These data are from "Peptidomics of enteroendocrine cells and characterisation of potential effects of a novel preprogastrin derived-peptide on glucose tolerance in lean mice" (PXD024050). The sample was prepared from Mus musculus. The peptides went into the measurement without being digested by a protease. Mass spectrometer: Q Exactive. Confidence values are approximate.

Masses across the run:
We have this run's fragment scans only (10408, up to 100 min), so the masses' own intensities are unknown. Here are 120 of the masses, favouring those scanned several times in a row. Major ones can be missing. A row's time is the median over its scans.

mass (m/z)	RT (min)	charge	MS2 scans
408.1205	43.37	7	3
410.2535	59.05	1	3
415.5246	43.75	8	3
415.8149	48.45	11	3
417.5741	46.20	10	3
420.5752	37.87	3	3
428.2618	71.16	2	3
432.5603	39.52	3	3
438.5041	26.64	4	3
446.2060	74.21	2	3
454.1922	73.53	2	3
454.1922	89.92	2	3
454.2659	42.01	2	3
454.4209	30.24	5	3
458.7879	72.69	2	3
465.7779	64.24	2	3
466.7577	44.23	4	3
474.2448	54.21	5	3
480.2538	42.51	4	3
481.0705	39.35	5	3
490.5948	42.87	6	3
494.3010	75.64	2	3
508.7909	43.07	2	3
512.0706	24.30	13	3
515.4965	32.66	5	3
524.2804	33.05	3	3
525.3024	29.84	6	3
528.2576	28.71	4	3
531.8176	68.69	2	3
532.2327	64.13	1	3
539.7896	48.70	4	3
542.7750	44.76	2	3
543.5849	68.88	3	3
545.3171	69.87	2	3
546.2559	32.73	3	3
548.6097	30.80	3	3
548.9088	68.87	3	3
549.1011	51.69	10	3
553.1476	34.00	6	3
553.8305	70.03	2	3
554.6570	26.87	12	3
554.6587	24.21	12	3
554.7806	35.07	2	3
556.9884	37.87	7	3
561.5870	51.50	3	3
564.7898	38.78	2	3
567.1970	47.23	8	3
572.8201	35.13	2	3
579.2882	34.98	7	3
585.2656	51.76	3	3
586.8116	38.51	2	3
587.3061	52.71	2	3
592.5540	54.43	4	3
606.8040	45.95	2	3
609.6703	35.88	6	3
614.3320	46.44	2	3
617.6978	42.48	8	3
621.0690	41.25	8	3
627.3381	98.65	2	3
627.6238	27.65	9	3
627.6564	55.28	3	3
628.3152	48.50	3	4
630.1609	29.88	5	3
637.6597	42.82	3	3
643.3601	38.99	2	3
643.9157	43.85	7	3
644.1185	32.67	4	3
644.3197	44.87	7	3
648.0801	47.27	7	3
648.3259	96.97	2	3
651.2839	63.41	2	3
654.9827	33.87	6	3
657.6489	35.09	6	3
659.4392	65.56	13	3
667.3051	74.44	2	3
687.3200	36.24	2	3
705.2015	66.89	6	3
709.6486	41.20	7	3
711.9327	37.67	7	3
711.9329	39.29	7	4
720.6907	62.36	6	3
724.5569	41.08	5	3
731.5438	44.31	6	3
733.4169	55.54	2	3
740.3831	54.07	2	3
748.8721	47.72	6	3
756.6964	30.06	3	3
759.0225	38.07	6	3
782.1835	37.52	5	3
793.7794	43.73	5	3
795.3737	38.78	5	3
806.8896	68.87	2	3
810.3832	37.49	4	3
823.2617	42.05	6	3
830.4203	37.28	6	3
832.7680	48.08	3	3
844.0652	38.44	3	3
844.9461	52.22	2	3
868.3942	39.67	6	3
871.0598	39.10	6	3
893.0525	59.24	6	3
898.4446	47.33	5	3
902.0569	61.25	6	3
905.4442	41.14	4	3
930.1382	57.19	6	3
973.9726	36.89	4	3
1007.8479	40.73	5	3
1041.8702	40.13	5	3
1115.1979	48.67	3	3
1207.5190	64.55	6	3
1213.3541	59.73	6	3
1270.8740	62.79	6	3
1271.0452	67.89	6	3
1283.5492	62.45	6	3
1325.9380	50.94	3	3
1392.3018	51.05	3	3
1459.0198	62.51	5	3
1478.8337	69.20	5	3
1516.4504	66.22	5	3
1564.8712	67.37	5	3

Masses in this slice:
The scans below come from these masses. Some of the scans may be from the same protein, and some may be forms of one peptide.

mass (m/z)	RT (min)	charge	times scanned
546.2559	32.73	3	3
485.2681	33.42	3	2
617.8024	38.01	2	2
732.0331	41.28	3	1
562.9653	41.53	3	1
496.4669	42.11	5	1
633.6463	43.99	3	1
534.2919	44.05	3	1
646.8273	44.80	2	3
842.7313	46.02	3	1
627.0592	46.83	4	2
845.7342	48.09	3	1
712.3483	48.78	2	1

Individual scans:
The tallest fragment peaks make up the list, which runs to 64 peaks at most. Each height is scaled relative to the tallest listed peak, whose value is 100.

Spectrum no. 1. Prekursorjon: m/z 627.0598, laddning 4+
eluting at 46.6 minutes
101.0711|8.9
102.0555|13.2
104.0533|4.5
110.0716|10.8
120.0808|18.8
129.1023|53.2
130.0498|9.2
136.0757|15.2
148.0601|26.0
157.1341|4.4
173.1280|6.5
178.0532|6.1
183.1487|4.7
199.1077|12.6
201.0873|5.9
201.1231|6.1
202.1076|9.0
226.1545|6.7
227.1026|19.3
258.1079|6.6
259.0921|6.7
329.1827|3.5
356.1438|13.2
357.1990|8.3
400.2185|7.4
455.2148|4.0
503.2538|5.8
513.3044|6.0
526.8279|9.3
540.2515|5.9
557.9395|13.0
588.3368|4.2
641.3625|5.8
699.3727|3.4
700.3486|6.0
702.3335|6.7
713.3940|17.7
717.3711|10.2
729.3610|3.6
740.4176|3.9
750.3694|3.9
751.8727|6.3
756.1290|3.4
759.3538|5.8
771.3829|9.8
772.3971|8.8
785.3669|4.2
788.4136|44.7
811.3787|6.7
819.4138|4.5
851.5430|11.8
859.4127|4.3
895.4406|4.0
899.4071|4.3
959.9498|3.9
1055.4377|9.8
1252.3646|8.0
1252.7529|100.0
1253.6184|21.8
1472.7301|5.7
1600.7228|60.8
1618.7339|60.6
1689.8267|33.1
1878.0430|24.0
Putative peptide: PEEVSKDNPKFMDTVAEKALQE
ID confidence: 99%
Next best: none
Protein: Clusterin (Clu, Q06890)
Labelled peaks:
148.06	y1
588.34	y5
717.37	y6
788.41	y7
227.10	b2
356.14	b3
455.21	b4
785.37	b7
899.41	b8
759.35	b13^2+
1618.73	b14
540.25	b14^3+
859.41	b15^2+
130.05	y1-H2O
258.11	y2-H2O
259.09	y2-NH3
699.37	y6-H2O
700.35	y6-NH3
771.38	y7-NH3
1253.62	b11-H2O
1600.72	b14-H2O
199.11	a2
173.13	int. TV-CO
201.09	int. AE
201.12	int. TV
226.15	int. PK
329.18	int. AEK
400.22	int. AEKA
101.07	Imm-Q
102.06	Imm-E
104.05	Imm-M
120.08	Imm-F

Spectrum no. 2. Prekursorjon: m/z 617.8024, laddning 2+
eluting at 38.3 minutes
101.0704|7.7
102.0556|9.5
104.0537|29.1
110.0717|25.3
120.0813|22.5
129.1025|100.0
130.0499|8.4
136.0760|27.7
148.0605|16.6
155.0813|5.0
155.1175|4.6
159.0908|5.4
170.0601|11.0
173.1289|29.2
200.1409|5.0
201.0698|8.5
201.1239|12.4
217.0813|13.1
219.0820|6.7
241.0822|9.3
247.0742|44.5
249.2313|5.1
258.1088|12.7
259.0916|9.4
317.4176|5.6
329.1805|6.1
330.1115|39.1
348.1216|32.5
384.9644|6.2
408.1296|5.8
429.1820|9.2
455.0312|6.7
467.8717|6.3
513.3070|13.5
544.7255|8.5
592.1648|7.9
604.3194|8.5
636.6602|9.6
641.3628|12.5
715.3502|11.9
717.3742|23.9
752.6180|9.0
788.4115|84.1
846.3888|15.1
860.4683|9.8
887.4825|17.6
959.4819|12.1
Relative to scan 1, this peptide measures about 1270.62 Da lighter. Recurring here: scan 1's y1, y6 and y7. Shifted by that mass: scan 1's b14 to 348.12 (b3 here).
Putative peptide: MDTVAEKALQE
ID confidence: 99%
Next best: none
Protein: Clusterin (Clu, Q06890)
Labelled peaks:
148.06	y1
717.37	y6
788.41	y7
887.48	y8
247.07	b2
348.12	b3
959.48	b9
130.05	y1-H2O
258.11	y2-H2O
259.09	y2-NH3
330.11	b3-H2O
429.18	b4-H2O
219.08	a2
173.13	int. TV-CO
200.14	int. KA
201.12	int. TV
217.08	int. DT
329.18	int. AEK
101.07	Imm-Q
102.06	Imm-E
104.05	Imm-M

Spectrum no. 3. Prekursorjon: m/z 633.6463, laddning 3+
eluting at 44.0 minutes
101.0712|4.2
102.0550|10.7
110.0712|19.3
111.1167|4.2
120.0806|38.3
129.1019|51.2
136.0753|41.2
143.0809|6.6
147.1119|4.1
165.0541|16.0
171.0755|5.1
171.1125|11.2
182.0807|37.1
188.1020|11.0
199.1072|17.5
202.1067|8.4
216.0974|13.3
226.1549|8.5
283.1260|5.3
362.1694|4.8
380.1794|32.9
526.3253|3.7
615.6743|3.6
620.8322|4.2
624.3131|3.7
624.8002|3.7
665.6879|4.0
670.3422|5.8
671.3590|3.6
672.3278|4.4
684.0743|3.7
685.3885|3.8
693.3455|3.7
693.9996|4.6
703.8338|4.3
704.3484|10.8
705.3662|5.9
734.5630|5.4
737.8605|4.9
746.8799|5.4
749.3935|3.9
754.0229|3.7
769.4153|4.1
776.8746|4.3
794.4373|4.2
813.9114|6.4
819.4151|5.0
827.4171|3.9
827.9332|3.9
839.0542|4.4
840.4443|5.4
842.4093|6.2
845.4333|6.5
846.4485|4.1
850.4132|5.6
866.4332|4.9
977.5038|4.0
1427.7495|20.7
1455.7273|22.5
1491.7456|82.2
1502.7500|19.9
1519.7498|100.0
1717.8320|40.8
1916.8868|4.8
Putative peptide: NTFGPKIAGM(+15.99)C(+57.02)RGIPTY
ID confidence: 90%
Next best: none
Protein: Gastrokine-1 (Gkn1, Q9CR36)
Labelled peaks:
182.08	y1
283.13	y2
380.18	y3
866.43	y7
842.41	y15^2+
216.10	b2
703.83	b13^2+
1519.75	b14
1717.83	b16
362.17	y3-H2O
1502.75	b14-NH3
850.41	b16-H2O^2+
188.10	a2
1491.75	a14
171.11	int. GI
199.11	int. PT
226.15	int. PK
120.08	Imm-F
136.08	Imm-Y

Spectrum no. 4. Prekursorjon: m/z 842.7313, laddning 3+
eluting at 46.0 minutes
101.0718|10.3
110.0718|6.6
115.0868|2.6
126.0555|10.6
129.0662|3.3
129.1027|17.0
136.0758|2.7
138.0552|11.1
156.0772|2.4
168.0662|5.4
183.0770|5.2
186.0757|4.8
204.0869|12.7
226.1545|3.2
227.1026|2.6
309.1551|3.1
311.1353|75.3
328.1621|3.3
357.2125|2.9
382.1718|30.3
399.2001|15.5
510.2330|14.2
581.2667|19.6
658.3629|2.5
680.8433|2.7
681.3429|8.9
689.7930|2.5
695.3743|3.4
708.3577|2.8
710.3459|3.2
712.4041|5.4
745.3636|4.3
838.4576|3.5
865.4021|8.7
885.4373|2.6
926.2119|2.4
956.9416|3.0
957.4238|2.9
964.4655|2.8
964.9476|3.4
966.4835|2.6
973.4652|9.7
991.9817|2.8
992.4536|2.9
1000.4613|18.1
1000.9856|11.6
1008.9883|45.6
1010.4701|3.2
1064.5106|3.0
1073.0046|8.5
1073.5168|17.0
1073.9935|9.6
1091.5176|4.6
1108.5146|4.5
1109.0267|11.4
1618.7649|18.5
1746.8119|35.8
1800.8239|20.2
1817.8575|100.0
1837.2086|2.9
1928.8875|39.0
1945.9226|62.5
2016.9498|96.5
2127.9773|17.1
Putative peptide: (-17.03)-QAQAQAQAQEETC(+57.02)IMAPRERIN
ID confidence: 90%
Next best: none
Protein: Trefoil factor 1 (Tff1, Q08423)
Labelled peaks:
680.84	y11^2+
745.36	y12^2+
1618.76	y13
1746.81	y14
1817.86	y15
1945.92	y16
973.47	y16^2+
2016.95	y17
1008.99	y17^2+
1073.00	y18^2+
1108.51	y19^2+
183.08	b2
311.14	b3
382.17	b4
510.23	b5
581.27	b6
838.46	y7-NH3
865.40	y14-NH3^2+
1800.82	y15-NH3
1928.89	y16-NH3
964.47	y16-H2O^2+
964.95	y16-NH3^2+
1000.46	y17-NH3^2+
2127.98	y18-NH3
1064.51	y18-NH3^2+
328.16	int. QAQ
399.20	int. AQAQ
101.07	Imm-Q

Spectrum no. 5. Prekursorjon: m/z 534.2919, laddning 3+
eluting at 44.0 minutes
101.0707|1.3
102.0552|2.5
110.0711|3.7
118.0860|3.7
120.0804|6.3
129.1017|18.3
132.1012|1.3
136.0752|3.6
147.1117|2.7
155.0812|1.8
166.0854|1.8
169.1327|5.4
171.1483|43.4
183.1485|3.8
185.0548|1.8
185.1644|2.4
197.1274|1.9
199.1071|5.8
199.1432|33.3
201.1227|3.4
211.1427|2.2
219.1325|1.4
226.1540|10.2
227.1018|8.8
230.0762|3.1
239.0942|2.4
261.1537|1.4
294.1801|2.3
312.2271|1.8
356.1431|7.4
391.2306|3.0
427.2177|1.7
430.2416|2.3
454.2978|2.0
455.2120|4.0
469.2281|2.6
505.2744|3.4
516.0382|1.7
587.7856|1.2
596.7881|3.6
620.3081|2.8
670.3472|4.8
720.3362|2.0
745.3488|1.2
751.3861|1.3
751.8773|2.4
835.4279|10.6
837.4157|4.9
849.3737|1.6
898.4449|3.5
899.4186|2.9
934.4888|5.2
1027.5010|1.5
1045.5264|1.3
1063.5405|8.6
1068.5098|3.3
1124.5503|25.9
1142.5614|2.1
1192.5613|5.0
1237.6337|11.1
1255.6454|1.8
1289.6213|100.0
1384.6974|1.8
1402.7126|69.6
Putative peptide: VVLPEEVSKDNPKF
ID confidence: 99%
Next best: none
Protein: Clusterin (Clu, Q06890)
Labelled peaks:
166.09	y1
294.18	y2
391.23	y3
505.27	y4
620.31	y5
835.43	y7
934.49	y8
1063.54	y9
1192.56	y10
596.79	y10^2+
1289.62	y11
1402.71	y12
751.39	y13^2+
199.14	b2
312.23	b3
1045.53	y9-H2O
587.79	y10-H2O^2+
1384.70	y12-H2O
171.15	a2
183.15	int. LP-CO
199.11	int. PE-CO
211.14	int. LP
226.15	int. PK
227.10	int. PE
230.08	int. DN
356.14	int. PEE
455.21	int. PEEV
469.23	int. LPEE
102.06	Imm-E
120.08	Imm-F

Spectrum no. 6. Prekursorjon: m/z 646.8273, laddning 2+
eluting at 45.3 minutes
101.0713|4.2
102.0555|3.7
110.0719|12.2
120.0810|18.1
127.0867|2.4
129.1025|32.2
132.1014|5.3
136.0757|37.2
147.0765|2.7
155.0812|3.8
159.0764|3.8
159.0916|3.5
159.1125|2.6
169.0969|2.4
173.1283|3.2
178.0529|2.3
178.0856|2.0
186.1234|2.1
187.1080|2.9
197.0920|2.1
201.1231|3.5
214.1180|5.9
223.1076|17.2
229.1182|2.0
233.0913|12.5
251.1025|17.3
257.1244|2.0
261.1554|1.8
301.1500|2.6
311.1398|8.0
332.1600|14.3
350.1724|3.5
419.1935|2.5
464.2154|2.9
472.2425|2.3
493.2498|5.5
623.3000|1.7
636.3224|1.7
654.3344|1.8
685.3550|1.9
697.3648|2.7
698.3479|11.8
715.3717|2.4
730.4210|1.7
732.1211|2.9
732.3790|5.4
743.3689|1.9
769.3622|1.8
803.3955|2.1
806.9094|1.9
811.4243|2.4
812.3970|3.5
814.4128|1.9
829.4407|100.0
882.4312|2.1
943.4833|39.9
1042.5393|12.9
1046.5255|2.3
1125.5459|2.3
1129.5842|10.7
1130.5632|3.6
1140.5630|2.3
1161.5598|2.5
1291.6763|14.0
Putative peptide: YSVNPTRVEDL
ID confidence: 99%
Next best: none
Protein: Gastrokine-1 (Gkn1, Q9CR36)
Labelled peaks:
132.10	y1
732.38	y6
829.44	y7
943.48	y8
472.24	y8^2+
1042.54	y9
1129.58	y10
251.10	b2
350.17	b3
464.22	b4
1046.53	b9
1161.56	b10
229.12	y2-H2O
715.37	y6-NH3
811.42	y7-H2O
233.09	b2-H2O
332.16	b3-H2O
223.11	a2
159.11	int. SV-CO
169.10	int. SV-H2O
186.12	int. VN-CO
187.11	int. SV
214.12	int. VN
301.15	int. SVN
698.35	int. PTRVED
102.06	Imm-E
136.08	Imm-Y

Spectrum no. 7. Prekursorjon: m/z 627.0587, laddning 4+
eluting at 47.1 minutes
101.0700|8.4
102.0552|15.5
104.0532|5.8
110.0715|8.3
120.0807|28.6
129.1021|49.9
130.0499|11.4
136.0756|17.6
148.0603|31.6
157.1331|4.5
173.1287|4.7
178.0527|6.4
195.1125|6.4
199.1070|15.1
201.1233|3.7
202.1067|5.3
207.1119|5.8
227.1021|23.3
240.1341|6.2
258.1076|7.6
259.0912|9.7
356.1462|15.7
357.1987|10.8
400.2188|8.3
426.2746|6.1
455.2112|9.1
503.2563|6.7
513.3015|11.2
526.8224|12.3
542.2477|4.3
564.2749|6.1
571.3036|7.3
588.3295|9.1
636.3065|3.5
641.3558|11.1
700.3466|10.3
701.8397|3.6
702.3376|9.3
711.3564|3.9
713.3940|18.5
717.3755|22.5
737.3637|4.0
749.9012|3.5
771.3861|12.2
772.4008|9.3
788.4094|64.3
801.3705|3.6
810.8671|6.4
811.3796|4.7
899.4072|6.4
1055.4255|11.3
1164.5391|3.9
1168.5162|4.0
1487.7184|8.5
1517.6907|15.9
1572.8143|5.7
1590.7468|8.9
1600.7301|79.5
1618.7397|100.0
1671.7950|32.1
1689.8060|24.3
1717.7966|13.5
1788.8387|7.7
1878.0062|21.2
The same precursor as scan 1. Recurring here: scan 1's b3, b4, b8, b14, y1, y5, y6 and y7.
Putative peptide: PEEVSKDNPKFMDTVAEKALQE
ID confidence: 99%
Next best: none
Protein: Clusterin (Clu, Q06890)
Labelled peaks:
148.06	y1
588.33	y5
717.38	y6
788.41	y7
227.10	b2
356.15	b3
455.21	b4
542.25	b5
899.41	b8
636.31	b11^2+
701.84	b12^2+
1517.69	b13
1618.74	b14
1717.80	b15
1788.84	b16
130.05	y1-H2O
258.11	y2-H2O
259.09	y2-NH3
571.30	y5-NH3
700.35	y6-NH3
771.39	y7-NH3
1600.73	b14-H2O
801.37	b14-NH3^2+
199.11	a2
1590.75	a14
1689.81	a15
173.13	int. TV-CO
201.12	int. TV
400.22	int. AEKA
101.07	Imm-Q
102.06	Imm-E
104.05	Imm-M
120.08	Imm-F

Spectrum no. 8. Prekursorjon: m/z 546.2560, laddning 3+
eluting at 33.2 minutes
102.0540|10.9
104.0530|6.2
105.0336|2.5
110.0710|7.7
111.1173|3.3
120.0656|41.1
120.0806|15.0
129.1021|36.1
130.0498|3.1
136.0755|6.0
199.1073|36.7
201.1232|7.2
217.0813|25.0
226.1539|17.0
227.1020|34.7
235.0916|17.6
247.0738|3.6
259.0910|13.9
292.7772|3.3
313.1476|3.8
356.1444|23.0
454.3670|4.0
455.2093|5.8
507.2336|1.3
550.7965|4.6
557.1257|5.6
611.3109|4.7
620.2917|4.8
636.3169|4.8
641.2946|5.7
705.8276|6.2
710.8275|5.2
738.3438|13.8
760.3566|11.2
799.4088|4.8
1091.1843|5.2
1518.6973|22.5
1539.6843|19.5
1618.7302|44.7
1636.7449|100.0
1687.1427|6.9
Against scan 7, the neutral mass is about 868.46 Da lighter. The peaks in common include scan 7's b2, b3, b4 and b11^2+.
Putative peptide: PEEVSKDNPKFMDT
ID confidence: 99%
Next best: none
Protein: Clusterin (Clu, Q06890)
Labelled peaks:
120.07	y1
235.09	y2
641.29	y5
738.34	y6
705.83	y12^2+
1539.68	y13
227.10	b2
356.14	b3
455.21	b4
636.32	b11^2+
102.05	y1-H2O
217.08	y2-H2O
199.11	a2
1636.74	precursor
226.15	int. PK
247.07	int. MD
259.09	int. EE
104.05	Imm-M
120.08	Imm-F

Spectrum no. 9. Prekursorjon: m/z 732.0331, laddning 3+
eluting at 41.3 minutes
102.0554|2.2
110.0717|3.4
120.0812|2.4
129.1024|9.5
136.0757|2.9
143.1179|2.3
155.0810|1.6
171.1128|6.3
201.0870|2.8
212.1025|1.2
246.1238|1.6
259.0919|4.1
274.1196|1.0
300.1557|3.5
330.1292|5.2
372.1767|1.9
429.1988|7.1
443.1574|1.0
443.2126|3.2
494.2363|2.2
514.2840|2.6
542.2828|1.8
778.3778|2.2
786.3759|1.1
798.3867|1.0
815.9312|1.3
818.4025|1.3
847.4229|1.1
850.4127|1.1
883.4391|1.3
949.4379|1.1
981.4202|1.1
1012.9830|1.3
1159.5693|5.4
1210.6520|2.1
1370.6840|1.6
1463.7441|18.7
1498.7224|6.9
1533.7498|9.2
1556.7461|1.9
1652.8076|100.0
Putative peptide: VAEEIPGPNQPLYSKKC(+57.02)YT
ID confidence: 99%
Next best: none
Protein: Gastrokine-1 (Gkn1, Q9CR36)
Labelled peaks:
443.16	y3
786.38	y6
949.44	y7
1159.57	y9
1498.72	y12
778.38	y13^2+
1652.81	y14
883.44	y15^2+
171.11	b2
300.16	b3
429.20	b4
542.28	b5
102.06	y1-H2O
818.40	y14-NH3^2+
143.12	a2
514.28	a5
155.08	int. PG
201.09	int. AE
212.10	int. PN
259.09	int. EE
330.13	int. AEE
372.18	int. EEI
443.21	int. AEEI
494.24	int. PGPNQ
136.08	Imm-Y

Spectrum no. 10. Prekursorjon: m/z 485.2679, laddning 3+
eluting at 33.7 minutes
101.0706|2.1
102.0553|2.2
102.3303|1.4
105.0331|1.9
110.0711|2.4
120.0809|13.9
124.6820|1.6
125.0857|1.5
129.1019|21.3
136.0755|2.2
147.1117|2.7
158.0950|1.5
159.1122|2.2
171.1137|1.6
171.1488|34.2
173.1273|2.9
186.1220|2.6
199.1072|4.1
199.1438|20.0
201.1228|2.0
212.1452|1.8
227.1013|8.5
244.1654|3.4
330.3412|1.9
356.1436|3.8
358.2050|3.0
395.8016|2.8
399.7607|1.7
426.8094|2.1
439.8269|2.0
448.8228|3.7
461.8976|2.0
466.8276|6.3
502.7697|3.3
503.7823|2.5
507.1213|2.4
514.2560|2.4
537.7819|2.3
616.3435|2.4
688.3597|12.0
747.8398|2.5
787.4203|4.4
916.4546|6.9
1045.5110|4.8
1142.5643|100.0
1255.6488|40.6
Relative to scan 5, the neutral mass is about 147.07 Da lighter. Shared peaks include scan 5's b2. Moved by the same mass: scan 5's y2 to 147.11 (y1 here), y3 to 244.17 (y2 here), y4 to 358.21 (y3 here), y7 to 688.36 (y6 here), y8 to 787.42 (y7 here).
Putative peptide: VVLPEEVSKDNPK
ID confidence: 99%
Next best: none
Protein: Clusterin (Clu, Q06890)
Labelled peaks:
147.11	y1
244.17	y2
358.21	y3
688.36	y6
787.42	y7
1045.51	y9
1142.56	y10
1255.65	y11
199.14	b2
129.10	y1-H2O
514.26	y9-H2O^2+
171.15	a2
199.11	int. PE-CO
227.10	int. PE
356.14	int. PEE
102.06	Imm-E

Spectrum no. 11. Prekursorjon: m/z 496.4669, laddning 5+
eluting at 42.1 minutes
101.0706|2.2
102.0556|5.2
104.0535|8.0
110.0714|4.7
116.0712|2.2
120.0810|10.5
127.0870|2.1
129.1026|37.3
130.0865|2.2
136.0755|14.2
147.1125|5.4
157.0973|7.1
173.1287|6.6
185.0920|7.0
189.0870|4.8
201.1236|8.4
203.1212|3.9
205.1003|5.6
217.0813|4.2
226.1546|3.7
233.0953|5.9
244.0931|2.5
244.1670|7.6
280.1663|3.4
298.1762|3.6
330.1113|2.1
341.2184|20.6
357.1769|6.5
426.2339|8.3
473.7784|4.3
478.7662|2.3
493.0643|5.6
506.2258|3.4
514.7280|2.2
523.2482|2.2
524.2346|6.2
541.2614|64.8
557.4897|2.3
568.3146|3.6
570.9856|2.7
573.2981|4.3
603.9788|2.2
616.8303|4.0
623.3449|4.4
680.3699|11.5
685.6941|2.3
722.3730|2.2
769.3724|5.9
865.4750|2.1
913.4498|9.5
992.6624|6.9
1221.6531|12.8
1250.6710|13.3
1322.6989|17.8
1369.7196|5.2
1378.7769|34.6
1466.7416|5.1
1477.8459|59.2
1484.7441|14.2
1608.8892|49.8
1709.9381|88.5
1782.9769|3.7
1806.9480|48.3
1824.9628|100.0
Putative peptide: PSLQDLDTMVKEQKGKGPGGAPPK
ID confidence: 99%
Next best: none
Protein: Gastrokine-1 (Gkn1, Q9CR36)
Labelled peaks:
147.11	y1
244.17	y2
341.22	y3
623.34	y7
680.37	y8
1378.78	y14
1477.85	y15
1608.89	y16
1709.94	y17
1824.96	y18
185.09	b2
298.18	b3
426.23	b4
541.26	b5
769.37	b7
129.10	y1-H2O
130.09	y1-NH3
226.15	y2-H2O
1806.95	y18-H2O
280.17	b3-H2O
523.25	b5-H2O
524.23	b5-NH3
157.10	a2
493.06	precursor-NH3^5+
173.13	int. SL-CO
189.09	int. DT-CO
201.12	int. SL
205.10	int. TM-CO
217.08	int. DT
233.10	int. TM
244.09	int. QD
357.18	int. LQD
101.07	Imm-Q
102.06	Imm-E
104.05	Imm-M

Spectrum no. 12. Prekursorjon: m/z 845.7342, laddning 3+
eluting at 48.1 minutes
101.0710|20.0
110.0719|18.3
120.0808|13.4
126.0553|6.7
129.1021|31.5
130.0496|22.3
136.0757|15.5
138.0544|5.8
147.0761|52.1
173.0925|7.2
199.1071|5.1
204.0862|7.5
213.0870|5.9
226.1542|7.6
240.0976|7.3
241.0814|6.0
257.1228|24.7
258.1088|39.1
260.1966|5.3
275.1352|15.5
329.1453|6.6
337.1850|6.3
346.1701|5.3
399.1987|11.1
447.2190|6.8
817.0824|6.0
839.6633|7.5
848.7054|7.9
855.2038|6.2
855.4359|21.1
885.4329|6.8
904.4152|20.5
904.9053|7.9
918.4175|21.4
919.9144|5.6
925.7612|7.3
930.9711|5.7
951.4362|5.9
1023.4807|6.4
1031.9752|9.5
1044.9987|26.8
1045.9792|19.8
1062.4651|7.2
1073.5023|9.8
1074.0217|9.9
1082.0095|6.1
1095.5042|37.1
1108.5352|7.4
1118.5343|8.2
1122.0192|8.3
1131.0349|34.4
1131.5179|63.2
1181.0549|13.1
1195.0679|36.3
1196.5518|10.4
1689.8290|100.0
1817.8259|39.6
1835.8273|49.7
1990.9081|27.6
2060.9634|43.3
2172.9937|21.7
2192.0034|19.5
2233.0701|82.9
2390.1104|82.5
Putative peptide: ETC(+57.02)IMAPRERINC(+57.02)GFPGVTAQQ
ID confidence: 60%
Next best: none
Protein: Trefoil factor 1 (Tff1, Q08423), if the peptide is right
Labelled peaks:
147.08	y1
275.14	y2
346.17	y3
447.22	y4
1835.83	b15
918.42	b15^2+
1045.00	b18^2+
1095.50	b19^2+
1131.03	b20^2+
1195.07	b21^2+
130.05	y1-NH3
257.12	y2-H2O
258.11	y2-NH3
329.15	y3-NH3
213.09	b2-H2O
1817.83	b15-H2O
2172.99	b19-NH3
1122.02	b20-H2O^2+
101.07	Imm-Q
120.08	Imm-F

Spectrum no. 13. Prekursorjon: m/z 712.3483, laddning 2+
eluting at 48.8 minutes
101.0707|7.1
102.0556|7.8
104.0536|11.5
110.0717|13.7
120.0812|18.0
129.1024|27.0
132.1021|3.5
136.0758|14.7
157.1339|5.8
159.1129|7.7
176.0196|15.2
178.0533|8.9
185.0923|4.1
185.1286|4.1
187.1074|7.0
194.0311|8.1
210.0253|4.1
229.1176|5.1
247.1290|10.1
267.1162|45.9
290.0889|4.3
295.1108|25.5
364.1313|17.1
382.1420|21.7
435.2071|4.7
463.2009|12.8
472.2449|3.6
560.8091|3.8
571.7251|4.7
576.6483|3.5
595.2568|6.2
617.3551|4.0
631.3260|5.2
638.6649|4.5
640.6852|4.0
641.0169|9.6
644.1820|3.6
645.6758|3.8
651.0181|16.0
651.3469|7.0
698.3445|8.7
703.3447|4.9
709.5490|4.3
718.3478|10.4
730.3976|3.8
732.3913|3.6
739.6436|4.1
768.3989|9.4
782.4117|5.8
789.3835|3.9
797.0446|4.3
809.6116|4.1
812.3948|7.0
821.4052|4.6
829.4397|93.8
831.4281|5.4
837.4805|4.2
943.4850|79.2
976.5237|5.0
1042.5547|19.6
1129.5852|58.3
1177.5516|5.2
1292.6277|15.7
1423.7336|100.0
Against scan 6, the neutral mass is about 131.04 Da heavier. Shared peaks include scan 6's y1, y6, y7, y8, y8^2+, y9 and y10. Shifted by that mass: that scan's b2 to 382.14 (b3 here), b4 to 595.26 (b5 here), b9 to 1177.55 (b10 here).
Putative peptide: MYSVNPTRVEDL
ID confidence: 99%
Next best: none
Protein: Gastrokine-1 (Gkn1, Q9CR36)
Labelled peaks:
132.10	y1
247.13	y2
732.39	y6
829.44	y7
943.49	y8
472.24	y8^2+
1042.55	y9
1129.59	y10
295.11	b2
382.14	b3
595.26	b5
1177.55	b10
229.12	y2-H2O
364.13	b3-H2O
463.20	b4-H2O
267.12	a2
703.34	precursor-H2O^2+
159.11	int. SV-CO
187.11	int. SV
698.34	int. PTRVED
102.06	Imm-E
104.05	Imm-M
136.08	Imm-Y

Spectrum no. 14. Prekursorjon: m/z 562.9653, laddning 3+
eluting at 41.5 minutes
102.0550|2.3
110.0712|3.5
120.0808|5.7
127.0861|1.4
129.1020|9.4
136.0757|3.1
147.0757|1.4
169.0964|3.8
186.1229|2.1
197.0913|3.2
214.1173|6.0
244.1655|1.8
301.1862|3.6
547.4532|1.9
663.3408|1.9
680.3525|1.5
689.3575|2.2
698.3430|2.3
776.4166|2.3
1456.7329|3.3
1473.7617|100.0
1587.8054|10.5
Putative peptide: VNPTRVEDLNTFGPK
ID confidence: 90%
Next best: none
Protein: Gastrokine-1 (Gkn1, Q9CR36)
Labelled peaks:
244.17	y2
301.19	y3
663.34	y6
776.42	y7
1473.76	y13
1587.81	y14
214.12	b2
129.10	y1-H2O
680.35	y12-NH3^2+
1456.73	y13-NH3
197.09	b2-NH3
186.12	a2
698.34	int. PTRVED
102.06	Imm-E
120.08	Imm-F

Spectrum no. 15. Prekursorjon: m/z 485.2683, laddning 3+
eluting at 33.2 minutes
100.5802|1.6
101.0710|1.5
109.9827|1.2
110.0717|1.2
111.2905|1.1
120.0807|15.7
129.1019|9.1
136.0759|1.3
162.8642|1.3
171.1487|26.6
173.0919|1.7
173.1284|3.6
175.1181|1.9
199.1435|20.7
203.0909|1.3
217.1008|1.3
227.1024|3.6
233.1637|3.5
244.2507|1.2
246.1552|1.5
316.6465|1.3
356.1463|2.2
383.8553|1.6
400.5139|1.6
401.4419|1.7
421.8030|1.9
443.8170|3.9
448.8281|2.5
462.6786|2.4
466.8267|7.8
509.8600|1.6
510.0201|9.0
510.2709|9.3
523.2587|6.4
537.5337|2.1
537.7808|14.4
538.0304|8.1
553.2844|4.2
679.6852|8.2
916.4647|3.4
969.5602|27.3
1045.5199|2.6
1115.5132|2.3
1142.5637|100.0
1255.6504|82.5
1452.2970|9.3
The same precursor as scan 10. The peaks in common include that scan's b2, y9, y10 and y11.
Putative peptide: VVLPEEVSKDNPK
ID confidence: 90%
Next best: none
Protein: Clusterin (Clu, Q06890)
Labelled peaks:
916.46	y8
1045.52	y9
523.26	y9^2+
1142.56	y10
1255.65	y11
199.14	b2
129.10	y1-H2O
171.15	a2
227.10	int. PE
356.15	int. PEE

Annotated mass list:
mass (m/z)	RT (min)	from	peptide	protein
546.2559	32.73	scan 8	PEEVSKDNPKFMDT	Clu
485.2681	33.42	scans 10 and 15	VVLPEEVSKDNPK	Clu
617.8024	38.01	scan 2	MDTVAEKALQE	Clu
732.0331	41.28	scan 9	VAEEIPGPNQPLYSKKC(+57.02)YT	Gkn1
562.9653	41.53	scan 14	VNPTRVEDLNTFGPK	Gkn1
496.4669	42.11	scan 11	PSLQDLDTMVKEQKGKGPGGAPPK	Gkn1
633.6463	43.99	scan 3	NTFGPKIAGM(+15.99)C(+57.02)RGIPTY	Gkn1
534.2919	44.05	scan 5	VVLPEEVSKDNPKF	Clu
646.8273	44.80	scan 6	YSVNPTRVEDL	Gkn1
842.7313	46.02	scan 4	(-17.03)-QAQAQAQAQEETC(+57.02)IMAPRERIN	Tff1
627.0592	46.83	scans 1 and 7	PEEVSKDNPKFMDTVAEKALQE	Clu
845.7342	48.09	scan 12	ETC(+57.02)IMAPRERINC(+57.02)GFPGVTAQQ (uncertain)	Tff1, if the peptide is right
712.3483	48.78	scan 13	MYSVNPTRVEDL	Gkn1

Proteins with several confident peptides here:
- Scans 1, 2, 5, 7, 8, 10 and 15: 5 peptides of Clusterin (Clu, Q06890). These scans cover residues 416-440 of its 448 residues.
- Scans 3, 6, 9, 11, 13 and 14: 6 peptides of Gastrokine-1 (Gkn1, Q9CR36). These scans cover residues 92-115 and 118-165 of its 184 residues.